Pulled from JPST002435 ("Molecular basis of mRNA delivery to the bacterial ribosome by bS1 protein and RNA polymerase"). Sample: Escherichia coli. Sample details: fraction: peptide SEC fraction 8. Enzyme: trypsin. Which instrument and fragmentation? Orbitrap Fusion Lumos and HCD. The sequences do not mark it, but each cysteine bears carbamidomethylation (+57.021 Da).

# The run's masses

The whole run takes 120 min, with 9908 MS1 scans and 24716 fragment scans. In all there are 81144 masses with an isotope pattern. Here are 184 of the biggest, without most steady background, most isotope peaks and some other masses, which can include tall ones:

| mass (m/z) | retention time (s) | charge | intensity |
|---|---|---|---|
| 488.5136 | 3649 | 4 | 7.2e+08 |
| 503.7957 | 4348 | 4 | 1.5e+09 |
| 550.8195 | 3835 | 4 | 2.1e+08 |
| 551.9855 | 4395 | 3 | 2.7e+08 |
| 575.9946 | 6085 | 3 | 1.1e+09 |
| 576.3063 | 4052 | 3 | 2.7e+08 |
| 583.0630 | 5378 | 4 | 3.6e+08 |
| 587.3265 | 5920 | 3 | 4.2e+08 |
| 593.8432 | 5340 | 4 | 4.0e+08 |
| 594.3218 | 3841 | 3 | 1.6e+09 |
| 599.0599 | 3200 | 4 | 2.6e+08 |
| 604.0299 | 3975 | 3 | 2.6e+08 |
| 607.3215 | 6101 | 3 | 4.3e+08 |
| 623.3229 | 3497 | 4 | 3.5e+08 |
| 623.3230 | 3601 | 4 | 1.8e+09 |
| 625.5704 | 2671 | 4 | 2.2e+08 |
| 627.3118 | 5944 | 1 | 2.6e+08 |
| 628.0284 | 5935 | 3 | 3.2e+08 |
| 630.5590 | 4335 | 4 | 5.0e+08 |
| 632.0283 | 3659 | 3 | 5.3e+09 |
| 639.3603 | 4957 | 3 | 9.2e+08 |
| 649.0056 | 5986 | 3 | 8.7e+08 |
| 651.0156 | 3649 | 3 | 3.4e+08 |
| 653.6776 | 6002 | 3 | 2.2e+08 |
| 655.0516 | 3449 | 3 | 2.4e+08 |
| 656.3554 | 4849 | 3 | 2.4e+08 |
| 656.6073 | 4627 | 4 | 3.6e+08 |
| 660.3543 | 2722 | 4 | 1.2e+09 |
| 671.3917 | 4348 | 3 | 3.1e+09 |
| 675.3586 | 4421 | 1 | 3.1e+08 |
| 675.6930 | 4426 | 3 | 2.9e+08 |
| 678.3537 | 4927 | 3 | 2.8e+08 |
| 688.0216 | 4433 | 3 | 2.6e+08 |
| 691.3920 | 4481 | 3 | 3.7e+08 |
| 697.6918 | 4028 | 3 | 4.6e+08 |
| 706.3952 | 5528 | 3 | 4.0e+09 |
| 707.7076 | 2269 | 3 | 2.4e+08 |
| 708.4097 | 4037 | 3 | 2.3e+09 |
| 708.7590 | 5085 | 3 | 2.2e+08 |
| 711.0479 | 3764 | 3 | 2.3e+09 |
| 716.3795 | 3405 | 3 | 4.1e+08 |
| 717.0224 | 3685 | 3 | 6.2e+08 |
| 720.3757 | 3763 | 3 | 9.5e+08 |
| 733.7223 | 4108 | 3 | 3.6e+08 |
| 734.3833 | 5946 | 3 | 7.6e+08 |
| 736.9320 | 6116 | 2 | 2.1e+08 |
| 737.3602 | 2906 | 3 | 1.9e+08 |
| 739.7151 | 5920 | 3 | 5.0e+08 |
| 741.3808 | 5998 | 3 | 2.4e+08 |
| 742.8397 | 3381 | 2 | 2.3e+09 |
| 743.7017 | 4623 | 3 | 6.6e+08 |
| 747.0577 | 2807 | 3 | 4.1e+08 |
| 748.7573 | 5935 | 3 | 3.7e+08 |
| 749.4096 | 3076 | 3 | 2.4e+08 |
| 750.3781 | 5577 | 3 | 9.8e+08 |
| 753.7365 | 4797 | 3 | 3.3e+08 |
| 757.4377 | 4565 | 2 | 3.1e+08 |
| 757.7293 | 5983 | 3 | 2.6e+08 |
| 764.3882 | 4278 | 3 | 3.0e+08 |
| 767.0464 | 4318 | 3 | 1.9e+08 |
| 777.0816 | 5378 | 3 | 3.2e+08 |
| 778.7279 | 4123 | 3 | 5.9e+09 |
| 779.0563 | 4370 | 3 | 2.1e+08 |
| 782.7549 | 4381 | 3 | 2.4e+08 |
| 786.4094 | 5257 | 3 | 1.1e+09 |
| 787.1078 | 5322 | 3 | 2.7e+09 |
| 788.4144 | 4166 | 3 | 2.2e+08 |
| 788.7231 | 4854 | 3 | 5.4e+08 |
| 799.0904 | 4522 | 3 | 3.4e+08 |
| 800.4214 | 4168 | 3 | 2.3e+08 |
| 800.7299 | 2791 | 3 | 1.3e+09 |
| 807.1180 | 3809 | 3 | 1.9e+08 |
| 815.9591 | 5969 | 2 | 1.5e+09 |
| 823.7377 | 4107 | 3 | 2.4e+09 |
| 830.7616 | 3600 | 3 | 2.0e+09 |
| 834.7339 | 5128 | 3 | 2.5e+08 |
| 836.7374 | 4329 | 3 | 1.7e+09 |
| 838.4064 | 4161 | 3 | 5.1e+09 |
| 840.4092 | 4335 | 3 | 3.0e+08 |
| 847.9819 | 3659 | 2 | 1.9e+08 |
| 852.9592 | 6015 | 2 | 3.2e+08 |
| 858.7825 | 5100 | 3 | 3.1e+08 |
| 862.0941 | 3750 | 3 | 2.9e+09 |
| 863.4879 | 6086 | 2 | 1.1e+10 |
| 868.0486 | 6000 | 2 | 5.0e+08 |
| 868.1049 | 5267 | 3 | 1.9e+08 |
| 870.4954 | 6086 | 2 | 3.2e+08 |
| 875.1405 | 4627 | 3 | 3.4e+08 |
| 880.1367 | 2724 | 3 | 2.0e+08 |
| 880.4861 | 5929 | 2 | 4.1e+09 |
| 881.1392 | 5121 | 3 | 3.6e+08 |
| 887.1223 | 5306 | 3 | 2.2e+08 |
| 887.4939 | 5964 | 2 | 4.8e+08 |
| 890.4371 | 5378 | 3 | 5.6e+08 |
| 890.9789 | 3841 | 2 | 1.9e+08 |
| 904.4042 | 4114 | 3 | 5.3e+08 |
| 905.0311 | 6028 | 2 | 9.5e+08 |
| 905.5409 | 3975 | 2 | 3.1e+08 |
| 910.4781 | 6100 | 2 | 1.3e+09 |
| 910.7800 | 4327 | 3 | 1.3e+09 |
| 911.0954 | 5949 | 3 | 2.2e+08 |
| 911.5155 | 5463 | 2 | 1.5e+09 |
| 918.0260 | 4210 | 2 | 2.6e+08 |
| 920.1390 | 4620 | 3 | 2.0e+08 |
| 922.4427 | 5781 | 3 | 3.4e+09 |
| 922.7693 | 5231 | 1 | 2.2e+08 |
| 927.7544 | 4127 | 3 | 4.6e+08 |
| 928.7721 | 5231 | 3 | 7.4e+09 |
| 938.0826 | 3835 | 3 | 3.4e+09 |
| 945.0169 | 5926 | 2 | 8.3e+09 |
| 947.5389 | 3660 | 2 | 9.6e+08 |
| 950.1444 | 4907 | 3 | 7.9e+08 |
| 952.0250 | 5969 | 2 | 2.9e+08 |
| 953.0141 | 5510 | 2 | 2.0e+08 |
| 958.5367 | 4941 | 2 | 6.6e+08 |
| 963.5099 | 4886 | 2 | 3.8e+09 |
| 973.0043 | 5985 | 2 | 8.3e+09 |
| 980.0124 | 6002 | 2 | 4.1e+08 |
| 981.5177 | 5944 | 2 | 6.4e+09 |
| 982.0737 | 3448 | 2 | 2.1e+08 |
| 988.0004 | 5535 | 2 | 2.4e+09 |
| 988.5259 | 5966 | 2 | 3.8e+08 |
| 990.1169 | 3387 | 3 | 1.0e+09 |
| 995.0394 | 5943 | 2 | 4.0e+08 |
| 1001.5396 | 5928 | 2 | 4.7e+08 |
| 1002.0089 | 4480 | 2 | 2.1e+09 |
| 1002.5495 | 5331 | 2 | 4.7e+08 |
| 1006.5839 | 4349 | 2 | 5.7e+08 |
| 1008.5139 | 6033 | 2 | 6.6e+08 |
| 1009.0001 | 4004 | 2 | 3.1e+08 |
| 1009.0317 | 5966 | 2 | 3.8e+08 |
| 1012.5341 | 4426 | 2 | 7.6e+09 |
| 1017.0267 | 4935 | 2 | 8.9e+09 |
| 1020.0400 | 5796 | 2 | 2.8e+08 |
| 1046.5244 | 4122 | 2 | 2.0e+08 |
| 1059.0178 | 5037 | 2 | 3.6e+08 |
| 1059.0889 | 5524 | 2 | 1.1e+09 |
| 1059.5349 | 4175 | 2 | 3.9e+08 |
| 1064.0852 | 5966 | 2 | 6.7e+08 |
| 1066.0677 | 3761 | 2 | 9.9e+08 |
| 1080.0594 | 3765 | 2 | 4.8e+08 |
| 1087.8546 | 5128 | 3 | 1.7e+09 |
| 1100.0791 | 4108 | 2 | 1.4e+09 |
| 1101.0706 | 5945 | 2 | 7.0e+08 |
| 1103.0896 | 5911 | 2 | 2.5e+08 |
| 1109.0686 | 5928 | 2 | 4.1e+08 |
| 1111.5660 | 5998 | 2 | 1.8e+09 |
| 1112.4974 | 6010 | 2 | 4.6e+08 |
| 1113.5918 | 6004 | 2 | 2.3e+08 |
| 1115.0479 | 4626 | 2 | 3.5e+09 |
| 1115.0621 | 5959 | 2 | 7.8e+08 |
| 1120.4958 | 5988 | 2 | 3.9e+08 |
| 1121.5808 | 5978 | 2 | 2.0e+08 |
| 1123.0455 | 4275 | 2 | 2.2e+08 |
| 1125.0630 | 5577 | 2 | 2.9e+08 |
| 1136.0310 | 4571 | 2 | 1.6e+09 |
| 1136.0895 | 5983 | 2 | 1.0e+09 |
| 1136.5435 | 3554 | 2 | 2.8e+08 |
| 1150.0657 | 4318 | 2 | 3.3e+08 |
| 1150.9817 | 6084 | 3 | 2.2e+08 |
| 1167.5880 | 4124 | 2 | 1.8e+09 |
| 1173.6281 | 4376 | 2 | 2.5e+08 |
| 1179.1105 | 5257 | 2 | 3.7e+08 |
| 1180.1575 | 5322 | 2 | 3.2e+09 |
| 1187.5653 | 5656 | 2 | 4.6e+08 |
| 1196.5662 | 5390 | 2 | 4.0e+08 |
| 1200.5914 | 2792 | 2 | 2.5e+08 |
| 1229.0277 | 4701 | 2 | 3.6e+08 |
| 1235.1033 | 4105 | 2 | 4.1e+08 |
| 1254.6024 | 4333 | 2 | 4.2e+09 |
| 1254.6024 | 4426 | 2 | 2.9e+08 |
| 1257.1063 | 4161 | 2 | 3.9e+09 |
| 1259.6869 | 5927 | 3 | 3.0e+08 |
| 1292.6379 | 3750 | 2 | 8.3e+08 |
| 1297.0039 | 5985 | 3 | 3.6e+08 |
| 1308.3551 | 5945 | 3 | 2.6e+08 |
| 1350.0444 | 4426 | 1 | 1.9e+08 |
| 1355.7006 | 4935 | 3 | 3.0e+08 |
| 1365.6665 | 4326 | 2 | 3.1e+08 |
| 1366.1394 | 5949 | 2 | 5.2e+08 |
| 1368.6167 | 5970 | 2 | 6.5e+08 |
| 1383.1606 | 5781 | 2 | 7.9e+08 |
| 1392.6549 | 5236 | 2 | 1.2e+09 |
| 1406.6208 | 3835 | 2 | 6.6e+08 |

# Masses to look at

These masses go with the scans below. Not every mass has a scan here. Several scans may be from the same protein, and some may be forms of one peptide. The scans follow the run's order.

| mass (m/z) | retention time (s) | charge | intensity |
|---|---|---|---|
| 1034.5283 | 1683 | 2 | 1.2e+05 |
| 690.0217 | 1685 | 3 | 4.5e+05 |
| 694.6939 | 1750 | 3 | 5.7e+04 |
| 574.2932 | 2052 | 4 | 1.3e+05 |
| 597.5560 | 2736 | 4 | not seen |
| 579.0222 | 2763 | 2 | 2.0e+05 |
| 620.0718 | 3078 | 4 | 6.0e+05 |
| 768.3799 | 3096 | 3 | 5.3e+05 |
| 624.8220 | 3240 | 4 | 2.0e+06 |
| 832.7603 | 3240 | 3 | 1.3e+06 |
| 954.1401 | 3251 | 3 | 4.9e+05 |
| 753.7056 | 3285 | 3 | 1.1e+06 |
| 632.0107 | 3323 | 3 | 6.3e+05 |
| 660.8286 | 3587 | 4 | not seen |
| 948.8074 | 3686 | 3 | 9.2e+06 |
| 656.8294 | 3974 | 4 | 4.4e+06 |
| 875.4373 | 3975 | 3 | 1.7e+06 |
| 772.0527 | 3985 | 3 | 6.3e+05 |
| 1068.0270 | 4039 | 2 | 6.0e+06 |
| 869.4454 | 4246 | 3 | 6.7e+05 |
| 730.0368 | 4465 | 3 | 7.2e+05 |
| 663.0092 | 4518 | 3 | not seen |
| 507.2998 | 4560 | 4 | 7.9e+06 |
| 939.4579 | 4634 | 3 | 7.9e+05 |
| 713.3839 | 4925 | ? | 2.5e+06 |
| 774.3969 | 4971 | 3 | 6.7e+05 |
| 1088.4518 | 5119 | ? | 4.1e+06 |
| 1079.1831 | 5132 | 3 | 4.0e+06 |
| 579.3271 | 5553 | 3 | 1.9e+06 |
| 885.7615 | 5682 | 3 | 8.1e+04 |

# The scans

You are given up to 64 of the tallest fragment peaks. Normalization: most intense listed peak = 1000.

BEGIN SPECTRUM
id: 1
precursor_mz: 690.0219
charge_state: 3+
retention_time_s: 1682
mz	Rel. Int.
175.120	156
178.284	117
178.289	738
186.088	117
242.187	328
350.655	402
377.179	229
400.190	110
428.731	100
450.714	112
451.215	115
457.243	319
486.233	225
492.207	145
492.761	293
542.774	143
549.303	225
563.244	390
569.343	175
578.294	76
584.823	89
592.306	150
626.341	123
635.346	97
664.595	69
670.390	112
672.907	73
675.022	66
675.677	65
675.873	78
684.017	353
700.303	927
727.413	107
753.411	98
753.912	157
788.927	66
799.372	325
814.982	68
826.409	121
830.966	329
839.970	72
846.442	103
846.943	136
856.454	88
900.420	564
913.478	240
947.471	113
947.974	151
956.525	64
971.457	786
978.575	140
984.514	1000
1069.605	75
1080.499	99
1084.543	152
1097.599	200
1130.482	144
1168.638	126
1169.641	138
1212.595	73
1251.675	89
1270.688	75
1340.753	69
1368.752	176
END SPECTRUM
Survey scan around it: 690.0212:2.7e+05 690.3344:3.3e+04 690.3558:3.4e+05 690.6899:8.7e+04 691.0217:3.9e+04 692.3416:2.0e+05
Suggested sequence: RIEAVTGEGAIATVHADSDR (99%)
What each peak is:
* 175.120 = y1
* 350.655 = y6++
* 377.179 = y3
* 400.190 = y7++
* 428.731 = b8++
* 450.714 = y8++
* 451.215 = y8++ isotope
* 457.243 = b9++
* 486.233 = y9++
* 492.207 = y4
* 492.761 = b10++
* 542.774 = y10++
* 549.303 = b11++
* 563.244 = y5
* 569.343 = b5
* 578.294 = y11++
* 584.823 = b12++
* 626.341 = b13-H2O++
* 635.346 = b13++
* 670.390 = b6
* 675.873 = b14-H2O++
* 684.017 = precursor-H2O+++
* 700.303 = y6
* 727.413 = b7
* 753.411 = b15++
* 753.912 = b15++ isotope
* 788.927 = b16++
* 799.372 = y7
* 826.409 = y17-H2O++
* 846.442 = b17++
* 846.943 = b17++ isotope
* 856.454 = b8
* 900.420 = y8
* 913.478 = b9
* 947.471 = b19++
* 947.974 = b19++ isotope
* 956.525 = a10
* 971.457 = y9
* 984.514 = b10
* 1069.605 = a11
* 1084.543 = y10
* 1097.599 = b11
* 1168.638 = b12
* 1169.641 = b12 isotope
* 1212.595 = y12
* 1251.675 = b13-H2O
* 1340.753 = a14
* 1368.752 = b14

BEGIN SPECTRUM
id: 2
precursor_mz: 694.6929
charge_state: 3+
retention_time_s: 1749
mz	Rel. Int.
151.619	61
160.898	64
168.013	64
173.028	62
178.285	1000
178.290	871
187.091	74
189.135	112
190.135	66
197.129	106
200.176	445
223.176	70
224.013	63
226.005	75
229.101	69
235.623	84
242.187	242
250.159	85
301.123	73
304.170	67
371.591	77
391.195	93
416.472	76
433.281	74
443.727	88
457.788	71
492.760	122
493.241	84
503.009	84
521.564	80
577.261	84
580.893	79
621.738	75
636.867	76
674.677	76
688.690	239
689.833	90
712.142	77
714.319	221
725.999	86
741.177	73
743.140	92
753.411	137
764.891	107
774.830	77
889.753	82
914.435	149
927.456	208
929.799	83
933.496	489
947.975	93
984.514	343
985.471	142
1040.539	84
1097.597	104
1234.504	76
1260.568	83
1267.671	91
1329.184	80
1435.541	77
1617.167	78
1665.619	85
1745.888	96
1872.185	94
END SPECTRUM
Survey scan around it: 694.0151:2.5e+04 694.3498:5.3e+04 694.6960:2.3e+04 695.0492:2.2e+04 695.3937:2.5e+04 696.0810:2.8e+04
Suggested sequence: RIEAVTGEGAIATVHADSDR[Methyl] (25%); else RIEAVTGEGAIATVHADSD[Methyl]R (15%)
The peaks do not settle the modification site.
What each peak is under the best match:
* 189.135 = y1
* 391.195 = y3
* 492.760 = b10++
* 493.241 = y9++
* 577.261 = y5
* 688.690 = precursor-H2O+++
* 714.319 = y6
* 753.411 = b15++
* 914.435 = y8
* 984.514 = b10
* 985.471 = y9
* 1097.597 = b11

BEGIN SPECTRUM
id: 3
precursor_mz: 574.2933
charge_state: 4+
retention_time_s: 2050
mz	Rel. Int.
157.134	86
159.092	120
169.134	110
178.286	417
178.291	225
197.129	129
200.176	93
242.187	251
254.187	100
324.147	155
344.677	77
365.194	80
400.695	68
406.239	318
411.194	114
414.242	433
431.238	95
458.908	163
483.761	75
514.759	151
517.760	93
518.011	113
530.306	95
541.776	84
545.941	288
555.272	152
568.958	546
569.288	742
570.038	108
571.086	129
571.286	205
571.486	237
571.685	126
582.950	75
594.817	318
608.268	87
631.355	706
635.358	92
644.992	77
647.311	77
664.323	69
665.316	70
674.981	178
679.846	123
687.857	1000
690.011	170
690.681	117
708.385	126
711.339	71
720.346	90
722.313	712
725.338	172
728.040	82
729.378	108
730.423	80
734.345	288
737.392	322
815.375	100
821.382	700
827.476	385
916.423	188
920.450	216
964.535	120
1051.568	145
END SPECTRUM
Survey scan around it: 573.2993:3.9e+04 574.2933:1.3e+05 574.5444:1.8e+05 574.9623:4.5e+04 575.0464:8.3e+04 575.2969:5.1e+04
Suggested sequence: [Acetyl]-ALHDENVVWHSHPVTVQQR (99%)
What each peak is:
* 159.092 = imm(W)
* 169.134 = internal PV-CO
* 197.129 = internal PV
* 324.147 = internal WH
* 411.194 = b7++
* 414.242 = y7++
* 431.238 = y3
* 458.908 = y11+++
* 517.760 = y17++++
* 518.011 = y17++++ isotope
* 530.306 = y4
* 555.272 = b14+++
* 570.038 = precursor-NH3++++
* 594.817 = y10++
* 608.268 = b5
* 631.355 = y5
* 687.857 = y11++
* 690.011 = y17+++
* 722.313 = b6
* 725.338 = b12-H2O++
* 730.423 = y6
* 734.345 = b12++
* 737.392 = y12++
* 821.382 = b7
* 827.476 = y7
* 920.450 = b8
* 964.535 = y8
* 1051.568 = y9

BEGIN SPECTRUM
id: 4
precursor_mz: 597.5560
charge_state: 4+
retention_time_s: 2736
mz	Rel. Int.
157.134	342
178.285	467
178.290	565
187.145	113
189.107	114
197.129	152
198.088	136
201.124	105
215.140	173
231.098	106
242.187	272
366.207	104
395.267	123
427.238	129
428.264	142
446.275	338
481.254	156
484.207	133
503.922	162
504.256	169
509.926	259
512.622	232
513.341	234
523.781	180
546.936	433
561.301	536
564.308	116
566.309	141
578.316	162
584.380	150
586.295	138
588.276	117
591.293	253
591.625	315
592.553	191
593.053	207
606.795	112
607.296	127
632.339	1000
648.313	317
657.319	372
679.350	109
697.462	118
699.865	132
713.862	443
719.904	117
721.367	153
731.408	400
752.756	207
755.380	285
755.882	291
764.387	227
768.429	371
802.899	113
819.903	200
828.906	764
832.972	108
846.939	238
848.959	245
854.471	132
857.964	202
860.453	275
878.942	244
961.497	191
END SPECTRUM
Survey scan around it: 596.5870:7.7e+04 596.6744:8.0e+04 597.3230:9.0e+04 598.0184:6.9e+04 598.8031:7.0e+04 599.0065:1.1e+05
Suggested sequence: KFAHSNGQLNDTLTEVADGTLR (90%)
What each peak is:
* 187.145 = internal TL-CO
* 197.129 = internal TL-H2O
* 215.140 = internal TL
* 231.098 = internal TE
* 366.207 = y7++
* 428.264 = y4-H2O
* 446.275 = y4
* 481.254 = y9++
* 509.926 = b14+++
* 561.301 = y5
* 593.053 = precursor-H2O++++
* 606.795 = b11++
* 607.296 = b11++ isotope
* 632.339 = y6
* 648.313 = b12-H2O++
* 657.319 = b12++
* 713.862 = b13++
* 731.408 = y7
* 755.380 = b14-H2O++
* 755.882 = b14-H2O++ isotope
* 764.387 = b14++
* 819.903 = b15-H2O++
* 828.906 = b15++
* 860.453 = y8
* 961.497 = y9

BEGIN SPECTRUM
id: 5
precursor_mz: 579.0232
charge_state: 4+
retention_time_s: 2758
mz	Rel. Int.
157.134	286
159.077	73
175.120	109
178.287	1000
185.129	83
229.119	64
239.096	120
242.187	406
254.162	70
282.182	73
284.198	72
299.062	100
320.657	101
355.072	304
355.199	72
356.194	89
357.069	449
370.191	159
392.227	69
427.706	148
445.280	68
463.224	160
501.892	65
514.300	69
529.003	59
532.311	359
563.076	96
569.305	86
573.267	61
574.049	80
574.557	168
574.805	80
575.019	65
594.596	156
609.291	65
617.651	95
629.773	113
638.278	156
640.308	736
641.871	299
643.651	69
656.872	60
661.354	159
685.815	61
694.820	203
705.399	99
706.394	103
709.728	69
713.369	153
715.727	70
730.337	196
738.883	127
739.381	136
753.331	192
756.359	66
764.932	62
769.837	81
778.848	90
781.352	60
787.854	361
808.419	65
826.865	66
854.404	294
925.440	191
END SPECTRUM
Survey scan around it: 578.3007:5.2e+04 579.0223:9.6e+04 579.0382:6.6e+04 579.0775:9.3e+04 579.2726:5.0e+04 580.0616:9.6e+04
Suggested sequence: RPPSSDVDAIEAENFESGGALK with an aluminium ion in place of three protons (+23.958 Da); the site is not settled (40%)
What each peak is:
* 157.134 = internal AI-CO
* 185.129 = internal AI
* 242.187 = y2-H2O
* 254.162 = b2
* 320.657 = b6++
* 370.191 = b7++
* 427.706 = b8++
* 445.280 = y5
* 463.224 = b9++
* 514.300 = y6-H2O
* 532.311 = y6
* 638.278 = y12++
* 640.308 = b6
* 661.354 = y7
* 685.815 = y13-H2O++
* 694.820 = y13++
* 730.337 = y14++
* 739.381 = b7
* 753.331 = b14++
* 778.848 = y15-H2O++
* 787.854 = y15++
* 808.419 = y8
* 826.865 = b15++
* 854.404 = b8
* 925.440 = b9

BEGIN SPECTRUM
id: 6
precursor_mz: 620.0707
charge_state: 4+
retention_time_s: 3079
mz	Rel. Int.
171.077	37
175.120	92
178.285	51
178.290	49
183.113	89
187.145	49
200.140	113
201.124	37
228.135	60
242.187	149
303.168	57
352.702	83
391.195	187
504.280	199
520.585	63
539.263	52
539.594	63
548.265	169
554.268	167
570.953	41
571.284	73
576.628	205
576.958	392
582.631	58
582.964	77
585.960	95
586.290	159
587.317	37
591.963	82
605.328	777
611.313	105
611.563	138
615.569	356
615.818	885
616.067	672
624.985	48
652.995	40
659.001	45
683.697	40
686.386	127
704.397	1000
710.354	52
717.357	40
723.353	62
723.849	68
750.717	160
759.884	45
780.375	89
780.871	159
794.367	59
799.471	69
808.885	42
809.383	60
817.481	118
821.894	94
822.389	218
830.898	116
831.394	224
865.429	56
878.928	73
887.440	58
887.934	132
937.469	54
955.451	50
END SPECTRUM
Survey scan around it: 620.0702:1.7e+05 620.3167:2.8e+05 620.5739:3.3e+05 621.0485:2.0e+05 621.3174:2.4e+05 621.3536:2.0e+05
Suggested sequence: QVSDGVAHIHAS[Dehydrated]FNNTIVTITDR (20%); else QVSD[Dehydrated]GVAHIHASFNNTIVTITDR (10%); else QVS[Dehydrated]DGVAHIHASFNNTIVTITDR (10%)
The peaks do not settle the modification site.
What each peak is under the best match:
* 175.120 = y1
* 183.113 = internal VT-H2O
* 200.140 = a2
* 201.124 = internal VT
* 228.135 = b2
* 303.168 = y5++
* 352.702 = y6++
* 391.195 = y3
* 504.280 = y4
* 520.585 = b15+++
* 554.268 = b16+++
* 586.290 = b6
* 587.317 = y5-H2O
* 591.963 = b17+++
* 605.328 = y5
* 615.569 = precursor-H2O++++
* 615.818 = precursor-NH3++++
* 616.067 = precursor-NH3++++ isotope
* 624.985 = b18+++
* 686.386 = y6-H2O
* 704.397 = y6
* 723.353 = b14++
* 723.849 = b14++ isotope
* 750.717 = y21+++
* 780.375 = b15++
* 780.871 = b15++ isotope
* 799.471 = y7-H2O
* 817.481 = y7
* 821.894 = b16-H2O++
* 822.389 = b16-NH3++
* 830.898 = b16++
* 831.394 = b16++ isotope
* 878.928 = b17-NH3++
* 887.440 = b17++

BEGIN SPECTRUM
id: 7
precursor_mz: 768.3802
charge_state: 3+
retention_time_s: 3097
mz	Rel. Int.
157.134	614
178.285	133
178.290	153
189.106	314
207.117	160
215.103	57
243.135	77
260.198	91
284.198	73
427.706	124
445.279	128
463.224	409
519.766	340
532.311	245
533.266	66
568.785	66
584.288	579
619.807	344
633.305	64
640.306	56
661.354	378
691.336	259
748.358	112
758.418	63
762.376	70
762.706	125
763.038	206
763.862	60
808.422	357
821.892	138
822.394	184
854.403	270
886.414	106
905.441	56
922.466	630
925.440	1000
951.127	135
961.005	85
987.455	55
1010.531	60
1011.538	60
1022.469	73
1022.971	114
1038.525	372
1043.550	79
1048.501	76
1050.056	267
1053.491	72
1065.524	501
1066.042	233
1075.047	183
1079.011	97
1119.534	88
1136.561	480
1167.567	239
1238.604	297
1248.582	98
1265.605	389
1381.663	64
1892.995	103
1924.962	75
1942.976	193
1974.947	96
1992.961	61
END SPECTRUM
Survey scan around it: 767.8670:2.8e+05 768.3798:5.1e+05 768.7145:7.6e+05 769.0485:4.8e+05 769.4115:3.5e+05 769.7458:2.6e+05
Suggested sequence: RPPSSDVDAIEAE[Methyl]NFESGGALK (90%)
What each peak is:
* 215.103 = internal DV
* 243.135 = internal IE
* 260.198 = y2
* 427.706 = b8++
* 445.279 = y5
* 463.224 = b9++
* 519.766 = b10++
* 532.311 = y6
* 533.266 = y10++
* 568.785 = y11++
* 584.288 = b11++
* 619.807 = b12++
* 633.305 = y12++
* 640.306 = b6
* 661.354 = y7
* 691.336 = b13++
* 748.358 = b14++
* 762.376 = precursor-H2O+++
* 762.706 = precursor-NH3+++
* 763.038 = precursor-NH3+++ isotope
* 808.422 = y8
* 821.892 = b15++
* 822.394 = b15++ isotope
* 854.403 = b8
* 886.414 = b16++
* 905.441 = y9-NH3
* 922.466 = y9
* 925.440 = b9
* 1010.531 = a10
* 1011.538 = a10 isotope
* 1022.469 = b20++
* 1022.971 = b20++ isotope
* 1038.525 = b10
* 1048.501 = y10-NH3
* 1065.524 = y10
* 1079.011 = b21++
* 1119.534 = y11-NH3
* 1136.561 = y11
* 1167.567 = b11
* 1238.604 = b12
* 1248.582 = y12-NH3
* 1265.605 = y12
* 1381.663 = b13

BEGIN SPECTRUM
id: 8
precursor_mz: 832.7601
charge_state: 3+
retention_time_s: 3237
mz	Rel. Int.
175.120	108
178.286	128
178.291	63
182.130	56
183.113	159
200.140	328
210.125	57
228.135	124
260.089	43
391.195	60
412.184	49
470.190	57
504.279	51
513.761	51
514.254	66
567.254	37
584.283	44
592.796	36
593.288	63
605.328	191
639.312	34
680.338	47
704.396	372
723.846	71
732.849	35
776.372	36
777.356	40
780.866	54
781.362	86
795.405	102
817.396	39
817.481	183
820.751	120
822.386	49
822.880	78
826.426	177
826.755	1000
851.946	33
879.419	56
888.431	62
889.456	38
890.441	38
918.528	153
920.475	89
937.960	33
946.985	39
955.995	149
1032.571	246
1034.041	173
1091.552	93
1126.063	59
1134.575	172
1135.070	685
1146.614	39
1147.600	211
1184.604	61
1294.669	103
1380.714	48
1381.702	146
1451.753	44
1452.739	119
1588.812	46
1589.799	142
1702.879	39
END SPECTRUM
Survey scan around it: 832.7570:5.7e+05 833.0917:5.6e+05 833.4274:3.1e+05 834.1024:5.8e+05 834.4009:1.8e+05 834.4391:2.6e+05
Suggested sequence: QVSDGVAHIHASFN[Deamidated]NTIVTITDR (98%)
What each peak is:
* 175.120 = y1
* 200.140 = a2
* 210.125 = b2-H2O
* 228.135 = b2
* 260.089 = internal SDG
* 391.195 = y3
* 412.184 = b4-H2O
* 470.190 = b5-NH3
* 504.279 = y4
* 513.761 = b10-H2O++
* 514.254 = b10-NH3++
* 592.796 = b12-H2O++
* 593.288 = b12-NH3++
* 605.328 = y5
* 639.312 = b7-H2O
* 704.396 = y6
* 723.846 = b14-H2O++
* 732.849 = b14++
* 776.372 = b8-H2O
* 777.356 = b8-NH3
* 780.866 = b15-H2O++
* 781.362 = b15-NH3++
* 795.405 = y14++
* 817.481 = y7
* 826.755 = precursor-H2O+++
* 851.946 = y15++
* 888.431 = b17-NH3++
* 889.456 = b9-H2O
* 890.441 = b9-NH3
* 918.528 = y8
* 920.475 = y16++
* 937.960 = b18-NH3++
* 946.985 = y17-H2O++
* 955.995 = y17++
* 1032.571 = y9
* 1034.041 = y19++
* 1091.552 = y20++
* 1126.063 = y21-H2O++
* 1135.070 = y21++
* 1147.600 = y10
* 1184.604 = y22++
* 1294.669 = y11
* 1381.702 = y12
* 1452.739 = y13
* 1589.799 = y14
* 1702.879 = y15

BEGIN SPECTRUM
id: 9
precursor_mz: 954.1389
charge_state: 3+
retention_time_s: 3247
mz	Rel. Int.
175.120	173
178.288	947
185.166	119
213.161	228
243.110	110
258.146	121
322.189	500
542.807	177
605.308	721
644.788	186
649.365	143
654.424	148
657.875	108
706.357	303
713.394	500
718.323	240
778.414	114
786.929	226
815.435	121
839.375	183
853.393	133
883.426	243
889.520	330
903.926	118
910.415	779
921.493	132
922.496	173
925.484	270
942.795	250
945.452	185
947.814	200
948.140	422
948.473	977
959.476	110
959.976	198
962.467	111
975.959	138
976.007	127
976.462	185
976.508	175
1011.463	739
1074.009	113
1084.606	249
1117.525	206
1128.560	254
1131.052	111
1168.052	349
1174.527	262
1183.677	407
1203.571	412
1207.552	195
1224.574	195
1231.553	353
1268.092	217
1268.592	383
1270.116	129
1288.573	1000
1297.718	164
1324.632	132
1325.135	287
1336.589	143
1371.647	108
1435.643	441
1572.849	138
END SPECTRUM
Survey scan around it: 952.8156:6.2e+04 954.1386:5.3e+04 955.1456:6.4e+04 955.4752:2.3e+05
Suggested sequence: KVLIEATSNQVNQFGGYTGM[Oxidation]TPADFR (99%)
What each peak is:
* 175.120 = y1
* 185.166 = internal VL-CO
* 213.161 = internal VL
* 243.110 = internal NQ
* 322.189 = y2
* 542.807 = b10++
* 605.308 = y5
* 644.788 = y12++
* 649.365 = b12++
* 654.424 = b6
* 706.357 = y6
* 713.394 = b13++
* 718.323 = y13++
* 778.414 = b14-NH3++
* 786.929 = b14++
* 815.435 = b15++
* 839.375 = y15++
* 853.393 = y7
* 910.415 = y8
* 925.484 = b17++
* 948.140 = precursor-H2O+++
* 948.473 = precursor-NH3+++
* 976.007 = b18++
* 976.508 = b18++ isotope
* 1011.463 = y9
* 1084.606 = b10
* 1128.560 = b21++
* 1174.527 = y10
* 1183.677 = b11
* 1224.574 = y12-CH4SO
* 1231.553 = y11
* 1270.116 = b24++
* 1288.573 = y12
* 1297.718 = b12
* 1371.647 = y13-CH4SO
* 1435.643 = y13
* 1572.849 = b14

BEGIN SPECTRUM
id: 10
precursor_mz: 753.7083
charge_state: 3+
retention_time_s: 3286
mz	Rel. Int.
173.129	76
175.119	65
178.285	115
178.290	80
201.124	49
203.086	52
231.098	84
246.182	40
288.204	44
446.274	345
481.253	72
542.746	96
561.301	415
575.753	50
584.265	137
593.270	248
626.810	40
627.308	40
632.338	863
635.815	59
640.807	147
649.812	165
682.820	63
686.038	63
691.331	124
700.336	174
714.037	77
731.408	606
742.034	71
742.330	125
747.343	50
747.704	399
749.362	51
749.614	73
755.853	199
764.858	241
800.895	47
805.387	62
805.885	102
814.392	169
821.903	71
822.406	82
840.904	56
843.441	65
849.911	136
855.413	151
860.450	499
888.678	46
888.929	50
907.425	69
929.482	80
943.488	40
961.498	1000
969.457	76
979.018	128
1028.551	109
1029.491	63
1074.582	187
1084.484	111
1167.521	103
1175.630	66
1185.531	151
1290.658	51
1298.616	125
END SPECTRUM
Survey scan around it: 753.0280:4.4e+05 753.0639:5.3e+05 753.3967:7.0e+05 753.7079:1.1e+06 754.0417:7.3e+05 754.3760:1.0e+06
Against scan 4, the neutral mass is about 128.09 Da lighter. The peaks in common include that scan's y4, y5, y6, y7, y8, y9 and y9++. Moved by the same mass, divided by the ion's charge: scan 4's b11++ to 542.746 (b10++ here), b12++ to 593.270 (b11++ here), b13++ to 649.812 (b12++ here), b14++ to 700.336 (b13++ here), b15++ to 764.858 (b14++ here).
Suggested sequence: FAHSNGQLNDTLTEVADGTLR (99%)
What each peak is:
* 175.119 = y1
* 231.098 = internal TE
* 288.204 = y2
* 446.274 = y4
* 481.253 = y9++
* 542.746 = b10++
* 561.301 = y5
* 584.265 = b11-H2O++
* 593.270 = b11++
* 632.338 = y6
* 640.807 = b12-H2O++
* 649.812 = b12++
* 691.331 = b13-H2O++
* 700.336 = b13++
* 731.408 = y7
* 742.330 = b7
* 747.704 = precursor-H2O+++
* 755.853 = b14-H2O++
* 764.858 = b14++
* 805.387 = b15-H2O++
* 805.885 = b15-NH3++
* 814.392 = b15++
* 840.904 = b16-H2O++
* 849.911 = b16++
* 855.413 = b8
* 860.450 = y8
* 907.425 = b17++
* 943.488 = y9-H2O
* 961.498 = y9
* 969.457 = b9
* 1074.582 = y10
* 1084.484 = b10
* 1167.521 = b11-H2O
* 1175.630 = y11
* 1185.531 = b11
* 1290.658 = y12
* 1298.616 = b12

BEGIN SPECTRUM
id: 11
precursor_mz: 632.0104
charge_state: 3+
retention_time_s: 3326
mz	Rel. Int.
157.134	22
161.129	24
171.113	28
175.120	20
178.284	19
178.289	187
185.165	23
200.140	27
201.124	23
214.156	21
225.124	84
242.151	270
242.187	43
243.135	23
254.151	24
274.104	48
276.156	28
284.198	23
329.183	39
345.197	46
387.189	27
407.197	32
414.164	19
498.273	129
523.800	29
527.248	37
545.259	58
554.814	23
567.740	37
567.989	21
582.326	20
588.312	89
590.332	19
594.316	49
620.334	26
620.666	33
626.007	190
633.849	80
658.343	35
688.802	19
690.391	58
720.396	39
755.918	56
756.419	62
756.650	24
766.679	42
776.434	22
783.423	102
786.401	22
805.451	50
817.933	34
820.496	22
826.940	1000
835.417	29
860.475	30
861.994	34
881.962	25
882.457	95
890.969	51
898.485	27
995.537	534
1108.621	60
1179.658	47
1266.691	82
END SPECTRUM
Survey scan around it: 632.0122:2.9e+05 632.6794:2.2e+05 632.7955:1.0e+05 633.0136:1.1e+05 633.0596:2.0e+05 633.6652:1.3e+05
Suggested sequence: no confident match

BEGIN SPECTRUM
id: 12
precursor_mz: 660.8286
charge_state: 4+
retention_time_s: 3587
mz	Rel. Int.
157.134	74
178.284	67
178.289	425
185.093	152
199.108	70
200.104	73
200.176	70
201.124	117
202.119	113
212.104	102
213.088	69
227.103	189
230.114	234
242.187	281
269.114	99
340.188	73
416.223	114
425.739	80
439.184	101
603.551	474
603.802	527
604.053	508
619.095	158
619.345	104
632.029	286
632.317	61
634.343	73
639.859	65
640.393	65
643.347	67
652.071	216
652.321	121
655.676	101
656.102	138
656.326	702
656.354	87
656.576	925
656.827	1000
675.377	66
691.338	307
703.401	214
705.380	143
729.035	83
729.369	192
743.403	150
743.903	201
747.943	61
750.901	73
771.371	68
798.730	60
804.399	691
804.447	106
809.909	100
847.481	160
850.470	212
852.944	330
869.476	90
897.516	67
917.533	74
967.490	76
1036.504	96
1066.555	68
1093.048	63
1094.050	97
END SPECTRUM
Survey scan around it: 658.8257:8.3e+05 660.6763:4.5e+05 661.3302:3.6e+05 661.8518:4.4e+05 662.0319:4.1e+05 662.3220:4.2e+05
Suggested sequence: QTPEIGYM[Oxidation]PGHLTWYFGEELKK (90%)
What each peak is:
* 202.119 = a2
* 212.104 = b2-H2O
* 213.088 = b2-NH3
* 230.114 = b2
* 340.188 = internal PEI
* 425.739 = y7++
* 439.184 = b4-NH3
* 603.551 = y20++++
* 603.802 = y20++++ isotope
* 604.053 = y20++++ 2nd isotope
* 656.326 = precursor-H2O++++
* 656.576 = precursor-NH3++++
* 656.827 = precursor-NH3++++ isotope
* 691.338 = y17+++
* 703.401 = y6
* 729.035 = y18+++
* 729.369 = y18+++ isotope
* 771.371 = b7-H2O
* 850.470 = y7
* 852.944 = y14++
* 1036.504 = y17++
* 1093.048 = y18++

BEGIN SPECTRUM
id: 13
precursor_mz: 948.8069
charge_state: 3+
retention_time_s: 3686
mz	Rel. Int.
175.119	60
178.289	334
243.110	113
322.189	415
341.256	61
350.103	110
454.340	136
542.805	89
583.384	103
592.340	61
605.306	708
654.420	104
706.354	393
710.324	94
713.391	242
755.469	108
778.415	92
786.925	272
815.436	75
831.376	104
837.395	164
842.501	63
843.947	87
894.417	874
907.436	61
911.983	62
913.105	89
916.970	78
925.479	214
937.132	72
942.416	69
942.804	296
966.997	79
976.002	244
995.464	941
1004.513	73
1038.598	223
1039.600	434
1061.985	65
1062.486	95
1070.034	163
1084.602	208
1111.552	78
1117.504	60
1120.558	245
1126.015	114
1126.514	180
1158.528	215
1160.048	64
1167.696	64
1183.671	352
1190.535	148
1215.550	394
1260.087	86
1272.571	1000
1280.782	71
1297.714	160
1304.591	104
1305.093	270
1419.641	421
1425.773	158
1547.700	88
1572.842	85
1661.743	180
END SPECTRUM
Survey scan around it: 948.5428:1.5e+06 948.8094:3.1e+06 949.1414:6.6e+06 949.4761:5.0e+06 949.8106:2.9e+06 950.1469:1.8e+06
Against scan 9, this peptide measures about 16.00 Da lighter. Shared peaks include that scan's b14++, b15++, b17++, b18++, y1, y2, y5 and y6. Shifted by that mass, divided by the ion's charge: that scan's b21++ to 1120.558, y7 to 837.395, y8 to 894.417, y9 to 995.464, y10 to 1158.528.
Suggested sequence: KVLIEATSNQVNQFGGYTGMTPADFR (99%)
What each peak is:
* 175.119 = y1
* 243.110 = internal NQ
* 322.189 = y2
* 341.256 = b3
* 454.340 = b4
* 542.805 = b10++
* 583.384 = b5
* 592.340 = b11++
* 605.306 = y5
* 654.420 = b6
* 706.354 = y6
* 710.324 = y13++
* 713.391 = b13++
* 755.469 = b7
* 778.415 = b14-NH3++
* 786.925 = b14++
* 815.436 = b15++
* 831.376 = y15++
* 837.395 = y7
* 842.501 = b8
* 843.947 = b16++
* 894.417 = y8
* 916.970 = b17-NH3++
* 925.479 = b17++
* 942.804 = precursor-H2O+++
* 966.997 = b18-H2O++
* 976.002 = b18++
* 995.464 = y9
* 1004.513 = b19++
* 1070.034 = b20++
* 1084.602 = b10
* 1111.552 = b21-H2O++
* 1120.558 = b21++
* 1158.528 = y10
* 1183.671 = b11
* 1215.550 = y11
* 1272.571 = y12
* 1297.714 = b12
* 1419.641 = y13
* 1425.773 = b13
* 1547.700 = y14
* 1572.842 = b14
* 1661.743 = y15

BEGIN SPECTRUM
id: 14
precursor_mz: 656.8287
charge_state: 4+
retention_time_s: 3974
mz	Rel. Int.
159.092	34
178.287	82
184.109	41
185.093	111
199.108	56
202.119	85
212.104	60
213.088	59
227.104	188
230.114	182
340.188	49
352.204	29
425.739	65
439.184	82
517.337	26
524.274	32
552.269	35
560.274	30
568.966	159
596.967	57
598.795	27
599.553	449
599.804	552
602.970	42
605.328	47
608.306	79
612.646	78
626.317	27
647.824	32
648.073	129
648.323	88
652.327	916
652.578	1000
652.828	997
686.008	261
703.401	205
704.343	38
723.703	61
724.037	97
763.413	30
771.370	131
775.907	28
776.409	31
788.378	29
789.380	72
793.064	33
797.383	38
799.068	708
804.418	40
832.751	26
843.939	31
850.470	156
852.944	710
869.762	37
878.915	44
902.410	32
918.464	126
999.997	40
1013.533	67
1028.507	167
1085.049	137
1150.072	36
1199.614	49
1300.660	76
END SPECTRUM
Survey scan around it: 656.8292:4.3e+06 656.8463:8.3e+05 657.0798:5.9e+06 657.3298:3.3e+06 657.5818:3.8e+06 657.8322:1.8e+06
Against scan 12, this peptide measures about 16.00 Da lighter. Recurring here: that scan's b2, y6, y7, y7++ and y14++. Moved by the same mass, divided by the ion's charge: that scan's y17++ to 1028.507, y17+++ to 686.008, y18++ to 1085.049, y18+++ to 723.703, y20++++ to 599.553.
Suggested sequence: QTPEIGYMPGHLTWYFGEELKK (99%)
What each peak is:
* 159.092 = imm(W)
* 199.108 = internal TP
* 202.119 = a2
* 212.104 = b2-H2O
* 213.088 = b2-NH3
* 227.104 = internal PE
* 230.114 = b2
* 340.188 = internal PEI
* 352.204 = y6++
* 425.739 = y7++
* 439.184 = b4-NH3
* 517.337 = y4
* 552.269 = b5-NH3
* 560.274 = internal PEIGY
* 568.966 = y14+++
* 599.553 = y20++++
* 599.804 = y20++++ isotope
* 608.306 = b6-H2O
* 612.646 = y15+++
* 626.317 = b6
* 652.327 = precursor-H2O++++
* 652.578 = precursor-NH3++++
* 652.828 = precursor-NH3++++ isotope
* 686.008 = y17+++
* 703.401 = y6
* 704.343 = b13-H2O++
* 723.703 = y18+++
* 724.037 = y18+++ isotope
* 771.370 = b7-H2O
* 775.907 = y12++
* 776.409 = y12++ isotope
* 789.380 = b7
* 797.383 = b14-H2O++
* 799.068 = y20+++
* 804.418 = y13++
* 832.751 = y21+++
* 843.939 = y14-H2O++
* 850.470 = y7
* 852.944 = y14++
* 878.915 = b15-H2O++
* 902.410 = b8-H2O
* 918.464 = y15++
* 999.997 = y16++
* 1013.533 = y8
* 1028.507 = y17++
* 1085.049 = y18++
* 1199.614 = y9
* 1300.660 = y10

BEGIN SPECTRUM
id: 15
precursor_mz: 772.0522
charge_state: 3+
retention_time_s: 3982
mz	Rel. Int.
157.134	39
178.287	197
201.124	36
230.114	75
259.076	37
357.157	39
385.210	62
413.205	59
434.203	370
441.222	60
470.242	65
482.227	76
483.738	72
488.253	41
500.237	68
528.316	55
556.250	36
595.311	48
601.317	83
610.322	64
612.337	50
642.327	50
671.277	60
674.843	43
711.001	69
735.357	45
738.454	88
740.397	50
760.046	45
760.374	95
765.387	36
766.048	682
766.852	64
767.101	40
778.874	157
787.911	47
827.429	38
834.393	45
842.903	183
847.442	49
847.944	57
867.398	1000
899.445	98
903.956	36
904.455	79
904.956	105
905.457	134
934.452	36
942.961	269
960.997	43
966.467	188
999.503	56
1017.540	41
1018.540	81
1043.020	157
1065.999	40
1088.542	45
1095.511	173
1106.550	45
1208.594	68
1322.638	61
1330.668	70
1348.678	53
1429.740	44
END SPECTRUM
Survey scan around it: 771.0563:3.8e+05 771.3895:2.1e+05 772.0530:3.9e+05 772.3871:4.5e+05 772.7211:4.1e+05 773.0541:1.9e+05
Suggested sequence: QTSLSLQSFNLEVPVDDHER (99%)
What each peak is:
* 201.124 = internal SL
* 230.114 = b2
* 413.205 = b4-NH3
* 434.203 = y7++
* 441.222 = y3
* 483.738 = y8++
* 500.237 = b5-NH3
* 556.250 = y4
* 612.337 = b6-H2O
* 671.277 = y5
* 735.357 = y12++
* 740.397 = b7-H2O
* 766.048 = precursor-H2O+++
* 778.874 = y13++
* 827.429 = b8-H2O
* 834.393 = y14-NH3++
* 842.903 = y14++
* 867.398 = y7
* 899.445 = y15++
* 934.452 = y16-NH3++
* 942.961 = y16++
* 966.467 = y8
* 999.503 = y17++
* 1043.020 = y18++
* 1088.542 = b10-H2O
* 1095.511 = y9
* 1106.550 = b10
* 1208.594 = y10
* 1322.638 = y11
* 1330.668 = b12-H2O
* 1348.678 = b12
* 1429.740 = b13-H2O

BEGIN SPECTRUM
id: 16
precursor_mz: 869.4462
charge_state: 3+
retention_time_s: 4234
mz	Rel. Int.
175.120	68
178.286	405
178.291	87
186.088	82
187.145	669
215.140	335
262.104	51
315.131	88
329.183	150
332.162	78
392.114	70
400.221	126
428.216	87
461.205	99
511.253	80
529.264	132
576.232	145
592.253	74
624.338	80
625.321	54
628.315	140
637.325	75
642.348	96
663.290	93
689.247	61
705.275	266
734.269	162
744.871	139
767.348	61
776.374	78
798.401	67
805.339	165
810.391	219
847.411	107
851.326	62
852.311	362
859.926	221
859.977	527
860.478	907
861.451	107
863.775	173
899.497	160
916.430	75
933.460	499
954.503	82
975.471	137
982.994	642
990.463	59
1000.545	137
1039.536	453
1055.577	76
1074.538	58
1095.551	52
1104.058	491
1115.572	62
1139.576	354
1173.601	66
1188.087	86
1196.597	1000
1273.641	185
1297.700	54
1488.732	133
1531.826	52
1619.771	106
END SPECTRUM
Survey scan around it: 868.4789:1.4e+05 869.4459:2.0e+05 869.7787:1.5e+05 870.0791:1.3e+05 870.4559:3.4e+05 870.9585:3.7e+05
Suggested sequence: TLNAEIVFVMSQGTDTPEQLKER (99%)
What each peak is:
* 175.120 = y1
* 186.088 = internal NA
* 187.145 = a2
* 215.140 = b2
* 315.131 = internal NAE
* 329.183 = b3
* 400.221 = b4
* 428.216 = internal LNAE
* 511.253 = b5-H2O
* 529.264 = b5
* 624.338 = b6-H2O
* 625.321 = b6-NH3
* 628.315 = y11-H2O++
* 637.325 = y11++
* 642.348 = b6
* 744.871 = y13++
* 810.391 = y14++
* 859.926 = y15++
* 863.775 = precursor-NH3+++
* 899.497 = y7
* 933.460 = y16++
* 982.994 = y17++
* 1000.545 = y8
* 1039.536 = y18++
* 1095.551 = y19-NH3++
* 1104.058 = y19++
* 1115.572 = y9
* 1139.576 = y20++
* 1188.087 = y21-NH3++
* 1196.597 = y21++
* 1273.641 = y11
* 1488.732 = y13
* 1619.771 = y14

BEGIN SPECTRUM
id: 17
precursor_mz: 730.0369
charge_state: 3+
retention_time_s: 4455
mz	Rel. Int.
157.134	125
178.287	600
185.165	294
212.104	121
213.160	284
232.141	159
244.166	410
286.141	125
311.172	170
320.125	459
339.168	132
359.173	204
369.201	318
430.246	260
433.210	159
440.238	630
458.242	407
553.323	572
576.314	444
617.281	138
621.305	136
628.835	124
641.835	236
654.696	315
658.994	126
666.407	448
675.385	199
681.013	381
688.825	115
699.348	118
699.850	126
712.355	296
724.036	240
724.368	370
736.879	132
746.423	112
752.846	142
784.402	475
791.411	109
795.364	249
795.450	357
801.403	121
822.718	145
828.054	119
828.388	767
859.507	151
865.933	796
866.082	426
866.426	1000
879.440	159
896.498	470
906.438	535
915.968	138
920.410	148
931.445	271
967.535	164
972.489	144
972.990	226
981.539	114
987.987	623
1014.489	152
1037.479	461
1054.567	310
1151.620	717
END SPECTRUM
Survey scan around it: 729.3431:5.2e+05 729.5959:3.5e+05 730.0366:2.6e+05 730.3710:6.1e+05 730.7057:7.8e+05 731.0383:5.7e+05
Suggested sequence: FPNVYGIDMPSATELIAHGR (98%)
What each peak is:
* 212.104 = internal PN
* 232.141 = y2
* 286.141 = internal GID
* 311.172 = internal PNV
* 359.173 = b3
* 369.201 = y3
* 430.246 = a4
* 440.238 = y4
* 458.242 = b4
* 553.323 = y5
* 576.314 = y11++
* 621.305 = b5
* 641.835 = y12++
* 666.407 = y6
* 681.013 = y19+++
* 699.348 = y13++
* 699.850 = y13++ isotope
* 724.036 = precursor-H2O+++
* 724.368 = precursor-H2O+++ isotope
* 784.402 = y15++
* 791.411 = b7
* 795.450 = y7
* 865.933 = y16++
* 896.498 = y8
* 906.438 = b8
* 967.535 = y9
* 972.489 = y18++
* 972.990 = y18++ isotope
* 1037.479 = b9
* 1054.567 = y10
* 1151.620 = y11

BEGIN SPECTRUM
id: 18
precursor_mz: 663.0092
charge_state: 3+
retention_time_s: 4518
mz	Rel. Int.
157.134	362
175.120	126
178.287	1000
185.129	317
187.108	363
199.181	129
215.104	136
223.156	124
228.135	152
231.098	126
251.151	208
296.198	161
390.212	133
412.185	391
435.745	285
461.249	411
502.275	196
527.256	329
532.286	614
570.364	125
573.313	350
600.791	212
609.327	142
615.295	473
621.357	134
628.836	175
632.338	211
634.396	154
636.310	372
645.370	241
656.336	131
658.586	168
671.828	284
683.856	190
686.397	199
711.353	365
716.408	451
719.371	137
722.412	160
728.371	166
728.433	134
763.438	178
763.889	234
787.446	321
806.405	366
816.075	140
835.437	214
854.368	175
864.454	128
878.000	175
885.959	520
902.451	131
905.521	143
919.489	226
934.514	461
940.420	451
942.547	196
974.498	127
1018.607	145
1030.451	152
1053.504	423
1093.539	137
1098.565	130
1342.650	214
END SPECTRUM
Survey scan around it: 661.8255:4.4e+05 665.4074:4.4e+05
Suggested sequence: HYPLEADNIFAAIAATNR (99%)
What each peak is:
* 175.120 = y1
* 390.212 = y3
* 461.249 = y4
* 527.256 = b9++
* 532.286 = y5
* 600.791 = b10++
* 636.310 = b11++
* 645.370 = y6
* 671.828 = b12++
* 711.353 = b6
* 716.408 = y7
* 719.371 = b13-H2O++
* 728.371 = b13++
* 763.889 = b14++
* 787.446 = y8
* 835.437 = y16-NH3++
* 934.514 = y9
* 940.420 = b8
* 1053.504 = b9
* 1342.650 = b12

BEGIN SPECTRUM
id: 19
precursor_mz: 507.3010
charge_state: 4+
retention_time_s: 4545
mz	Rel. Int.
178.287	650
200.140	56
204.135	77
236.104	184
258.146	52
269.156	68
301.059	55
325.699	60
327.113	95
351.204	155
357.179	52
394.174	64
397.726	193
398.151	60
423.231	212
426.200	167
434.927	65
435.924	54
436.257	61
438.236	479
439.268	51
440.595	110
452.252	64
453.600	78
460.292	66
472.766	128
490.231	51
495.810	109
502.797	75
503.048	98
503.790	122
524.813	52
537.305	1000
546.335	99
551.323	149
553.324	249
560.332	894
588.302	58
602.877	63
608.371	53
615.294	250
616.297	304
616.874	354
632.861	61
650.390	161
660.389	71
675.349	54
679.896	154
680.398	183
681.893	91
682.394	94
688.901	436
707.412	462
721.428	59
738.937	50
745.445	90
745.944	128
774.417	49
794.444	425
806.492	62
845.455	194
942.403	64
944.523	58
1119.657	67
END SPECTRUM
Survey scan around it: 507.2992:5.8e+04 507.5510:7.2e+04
Suggested sequence: none found

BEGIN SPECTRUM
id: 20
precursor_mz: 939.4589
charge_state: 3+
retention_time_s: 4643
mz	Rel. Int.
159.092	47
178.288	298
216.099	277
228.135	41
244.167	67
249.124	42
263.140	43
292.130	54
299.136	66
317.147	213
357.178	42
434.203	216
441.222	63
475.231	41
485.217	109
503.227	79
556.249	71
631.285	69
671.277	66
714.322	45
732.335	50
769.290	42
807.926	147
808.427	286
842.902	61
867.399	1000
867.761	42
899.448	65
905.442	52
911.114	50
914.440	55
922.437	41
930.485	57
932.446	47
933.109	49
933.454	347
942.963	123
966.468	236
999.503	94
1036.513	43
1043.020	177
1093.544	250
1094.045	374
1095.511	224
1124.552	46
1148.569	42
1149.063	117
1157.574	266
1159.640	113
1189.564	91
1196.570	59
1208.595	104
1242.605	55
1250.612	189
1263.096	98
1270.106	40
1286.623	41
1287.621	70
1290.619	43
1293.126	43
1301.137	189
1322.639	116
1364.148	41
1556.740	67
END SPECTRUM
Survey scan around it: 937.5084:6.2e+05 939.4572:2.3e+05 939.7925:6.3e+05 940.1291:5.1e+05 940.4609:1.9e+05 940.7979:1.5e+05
Relative to scan 15, the neutral mass is about 502.22 Da heavier. Recurring here: that scan's y9, y10, y11, y14++, y15++, y16++, y17++ and y18++. Shifted by that mass: scan 15's b2 to 732.335 (b6 here).
Suggested sequence: TNTWQTSLSLQSFNLEVPVDDHER (99%)
What each peak is:
* 159.092 = imm(W)
* 216.099 = b2
* 228.135 = internal NL
* 299.136 = b3-H2O
* 317.147 = b3
* 357.178 = internal NLE
* 434.203 = y7++
* 441.222 = y3
* 475.231 = a4
* 485.217 = b4-H2O
* 503.227 = b4
* 556.249 = y4
* 631.285 = b5
* 671.277 = y5
* 714.322 = b6-H2O
* 732.335 = b6
* 842.902 = y14++
* 867.399 = y7
* 867.761 = y22+++
* 899.448 = y15++
* 914.440 = b8-H2O
* 932.446 = b8
* 933.454 = precursor-H2O+++
* 942.963 = y16++
* 966.468 = y8
* 999.503 = y17++
* 1043.020 = y18++
* 1093.544 = y19++
* 1094.045 = y19++ isotope
* 1095.511 = y9
* 1148.569 = y20-H2O++
* 1149.063 = y20-NH3++
* 1157.574 = y20++
* 1208.595 = y10
* 1242.605 = b11-H2O
* 1250.612 = y21++
* 1301.137 = y22++
* 1322.639 = y11
* 1556.740 = y13

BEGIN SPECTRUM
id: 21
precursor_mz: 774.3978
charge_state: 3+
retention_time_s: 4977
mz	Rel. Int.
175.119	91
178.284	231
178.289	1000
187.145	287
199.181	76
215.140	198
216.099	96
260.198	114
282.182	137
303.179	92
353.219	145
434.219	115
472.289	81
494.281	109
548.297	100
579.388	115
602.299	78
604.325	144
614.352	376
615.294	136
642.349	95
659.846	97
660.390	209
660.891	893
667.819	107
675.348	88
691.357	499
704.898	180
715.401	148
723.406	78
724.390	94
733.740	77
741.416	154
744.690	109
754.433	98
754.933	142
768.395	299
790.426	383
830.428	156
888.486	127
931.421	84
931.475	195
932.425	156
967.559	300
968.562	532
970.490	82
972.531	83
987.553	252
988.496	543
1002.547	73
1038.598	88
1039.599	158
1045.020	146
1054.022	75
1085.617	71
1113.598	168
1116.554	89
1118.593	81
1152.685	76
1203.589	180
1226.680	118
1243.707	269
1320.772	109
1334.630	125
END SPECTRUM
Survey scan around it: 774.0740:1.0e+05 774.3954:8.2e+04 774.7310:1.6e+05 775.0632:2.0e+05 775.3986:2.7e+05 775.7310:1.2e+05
Compared with scan 16, the neutral mass is about 285.15 Da lighter. The peaks in common include scan 16's b2 and b6. Moved by the same mass: scan 16's y7 to 614.352 (y5 here), y8 to 715.401 (y6 here), y9 to 830.428 (y7 here), y11 to 988.496 (y9 here), y13 to 1203.589 (y11 here).
Suggested sequence: TLNAEIVFVMSQGTDTPEQLK (99%)
What each peak is:
* 187.145 = a2
* 215.140 = b2
* 260.198 = y2
* 602.299 = y11++
* 614.352 = y5
* 642.349 = b6
* 667.819 = y12++
* 715.401 = y6
* 723.406 = b7-H2O
* 724.390 = b7-NH3
* 741.416 = b7
* 768.395 = precursor-H2O+++
* 830.428 = y7
* 888.486 = b8
* 931.475 = y8
* 970.490 = y9-H2O
* 987.553 = b9
* 988.496 = y9
* 1045.020 = y19-H2O++
* 1054.022 = y19++
* 1116.554 = y10
* 1118.593 = b10
* 1203.589 = y11
* 1334.630 = y12

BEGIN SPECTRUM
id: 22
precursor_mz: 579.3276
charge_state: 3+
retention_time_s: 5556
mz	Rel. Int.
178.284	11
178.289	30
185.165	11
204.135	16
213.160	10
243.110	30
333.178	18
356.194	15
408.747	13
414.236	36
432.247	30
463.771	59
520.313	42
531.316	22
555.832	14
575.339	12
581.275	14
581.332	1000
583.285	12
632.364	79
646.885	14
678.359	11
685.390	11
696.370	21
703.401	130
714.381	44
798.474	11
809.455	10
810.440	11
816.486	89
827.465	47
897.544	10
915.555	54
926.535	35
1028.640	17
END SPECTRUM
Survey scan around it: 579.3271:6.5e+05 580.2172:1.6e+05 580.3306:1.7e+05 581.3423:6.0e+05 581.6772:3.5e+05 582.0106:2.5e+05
Suggested sequence: NQLGSTIIVLATVAEGK and a sodium ion in place of a proton (+21.982 Da), position not fixed by the fragments (40%)
What each peak is:
* 204.135 = y2
* 243.110 = b2
* 356.194 = b3
* 583.285 = b6-H2O
* 696.370 = b7-H2O
* 714.381 = b7
* 809.455 = b8-H2O
* 810.440 = y8
* 827.465 = b8
* 926.535 = b9

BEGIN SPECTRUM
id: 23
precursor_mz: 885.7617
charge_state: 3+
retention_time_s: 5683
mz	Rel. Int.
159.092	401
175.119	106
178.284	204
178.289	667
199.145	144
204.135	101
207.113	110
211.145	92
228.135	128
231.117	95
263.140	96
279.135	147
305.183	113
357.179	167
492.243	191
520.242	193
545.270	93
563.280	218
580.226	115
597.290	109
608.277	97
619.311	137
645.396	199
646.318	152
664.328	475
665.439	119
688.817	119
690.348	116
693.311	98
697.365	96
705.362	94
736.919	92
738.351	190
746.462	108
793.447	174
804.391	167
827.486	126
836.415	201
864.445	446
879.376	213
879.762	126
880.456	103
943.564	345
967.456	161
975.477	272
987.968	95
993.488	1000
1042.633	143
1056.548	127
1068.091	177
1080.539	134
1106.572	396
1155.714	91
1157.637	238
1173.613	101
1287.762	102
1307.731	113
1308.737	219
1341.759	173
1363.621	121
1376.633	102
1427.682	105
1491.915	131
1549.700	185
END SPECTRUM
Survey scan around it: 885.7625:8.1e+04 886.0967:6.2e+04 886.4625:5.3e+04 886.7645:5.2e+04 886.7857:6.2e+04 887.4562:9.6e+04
Suggested sequence: VQEYVANYIN[Ammonia-loss]ADWIESLTATSER (70%)
What each peak is:
* 159.092 = imm(W)
* 175.119 = y1
* 228.135 = b2
* 263.140 = internal YV
* 357.179 = b3
* 492.243 = y4
* 520.242 = b4
* 545.270 = y5-H2O
* 563.280 = y5
* 619.311 = b5
* 646.318 = y6-H2O
* 664.328 = y6
* 690.348 = b6
* 804.391 = b7
* 864.445 = y8
* 879.762 = precursor-H2O+++
* 967.456 = b8
* 975.477 = y9-H2O
* 993.488 = y9
* 1080.539 = b9
* 1106.572 = y10
* 1363.621 = b12
* 1549.700 = b13

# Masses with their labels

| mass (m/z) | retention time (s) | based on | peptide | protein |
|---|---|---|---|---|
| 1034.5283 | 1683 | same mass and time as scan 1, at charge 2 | RIEAVTGEGAIATVHADSDR | alaS |
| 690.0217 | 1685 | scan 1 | RIEAVTGEGAIATVHADSDR | alaS |
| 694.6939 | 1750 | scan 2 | RIEAVTGEGAIATVHADSDR[Methyl] (only a guess) | alaS, if the peptide is right |
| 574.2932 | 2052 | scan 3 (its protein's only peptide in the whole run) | [Acetyl]-ALHDENVVWHSHPVTVQQR | cysC (rests on one peptide) |
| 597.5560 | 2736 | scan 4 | KFAHSNGQLNDTLTEVADGTLR | mdaB |
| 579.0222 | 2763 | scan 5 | RPPSSDVDAIEAENFESGGALK + an aluminium ion in place of three protons (+23.958 Da) (site open) (only a guess) | rpoE, if the peptide is right |
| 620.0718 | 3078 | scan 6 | QVSDGVAHIHAS[Dehydrated]FNNTIVTITDR (only a guess) | rpsK, if the peptide is right |
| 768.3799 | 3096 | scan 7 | RPPSSDVDAIEAE[Methyl]NFESGGALK | rpoE |
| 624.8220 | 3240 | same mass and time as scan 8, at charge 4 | QVSDGVAHIHASFN[Deamidated]NTIVTITDR | rpsK |
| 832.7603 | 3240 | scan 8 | QVSDGVAHIHASFN[Deamidated]NTIVTITDR | rpsK |
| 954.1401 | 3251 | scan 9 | KVLIEATSNQVNQFGGYTGM[Oxidation]TPADFR | gatZ |
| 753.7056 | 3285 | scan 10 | FAHSNGQLNDTLTEVADGTLR | mdaB |
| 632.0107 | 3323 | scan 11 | unknown | - |
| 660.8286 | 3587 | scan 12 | QTPEIGYM[Oxidation]PGHLTWYFGEELKK | hchA |
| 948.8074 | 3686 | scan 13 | KVLIEATSNQVNQFGGYTGMTPADFR | gatZ |
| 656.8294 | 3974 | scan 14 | QTPEIGYMPGHLTWYFGEELKK | hchA |
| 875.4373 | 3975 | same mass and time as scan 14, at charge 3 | QTPEIGYMPGHLTWYFGEELKK | hchA |
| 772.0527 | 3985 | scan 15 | QTSLSLQSFNLEVPVDDHER | pta |
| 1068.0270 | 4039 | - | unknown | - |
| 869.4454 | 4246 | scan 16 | TLNAEIVFVMSQGTDTPEQLKER | pta |
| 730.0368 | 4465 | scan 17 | FPNVYGIDMPSATELIAHGR | purF |
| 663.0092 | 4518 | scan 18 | HYPLEADNIFAAIAATNR | purF |
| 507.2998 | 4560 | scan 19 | unknown | - |
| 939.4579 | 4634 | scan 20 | TNTWQTSLSLQSFNLEVPVDDHER | pta |
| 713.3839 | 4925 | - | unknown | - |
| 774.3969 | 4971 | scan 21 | TLNAEIVFVMSQGTDTPEQLK | pta |
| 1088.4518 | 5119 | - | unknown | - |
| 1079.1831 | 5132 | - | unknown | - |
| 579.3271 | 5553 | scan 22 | NQLGSTIIVLATVAEGK and a sodium ion in place of a proton (+21.982 Da), position not fixed by the fragments (only a guess) | a variant or close relative of alaS, if the peptide is right |
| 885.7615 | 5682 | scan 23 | VQEYVANYIN[Ammonia-loss]ADWIESLTATSER (uncertain) | pta, if the peptide is right |

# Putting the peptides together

- Scans 4 and 10: 2 peptides of NADPH:quinone oxidoreductase MdaB (mdaB, P0AEY7). These scans cover residues 12-33 of its 193 residues.
- Scans 15, 16, 20 and 21: 4 peptides of Phosphate acetyltransferase (pta, P0A9M8). These scans cover residues 129-151 and 334-357 of its 714 residues. Scan 23 may belong here too.
- Scans 17 and 18: 2 peptides of Amidophosphoribosyltransferase (purF, P0AG16). These scans cover residues 145-162 and 402-421 of its 505 residues.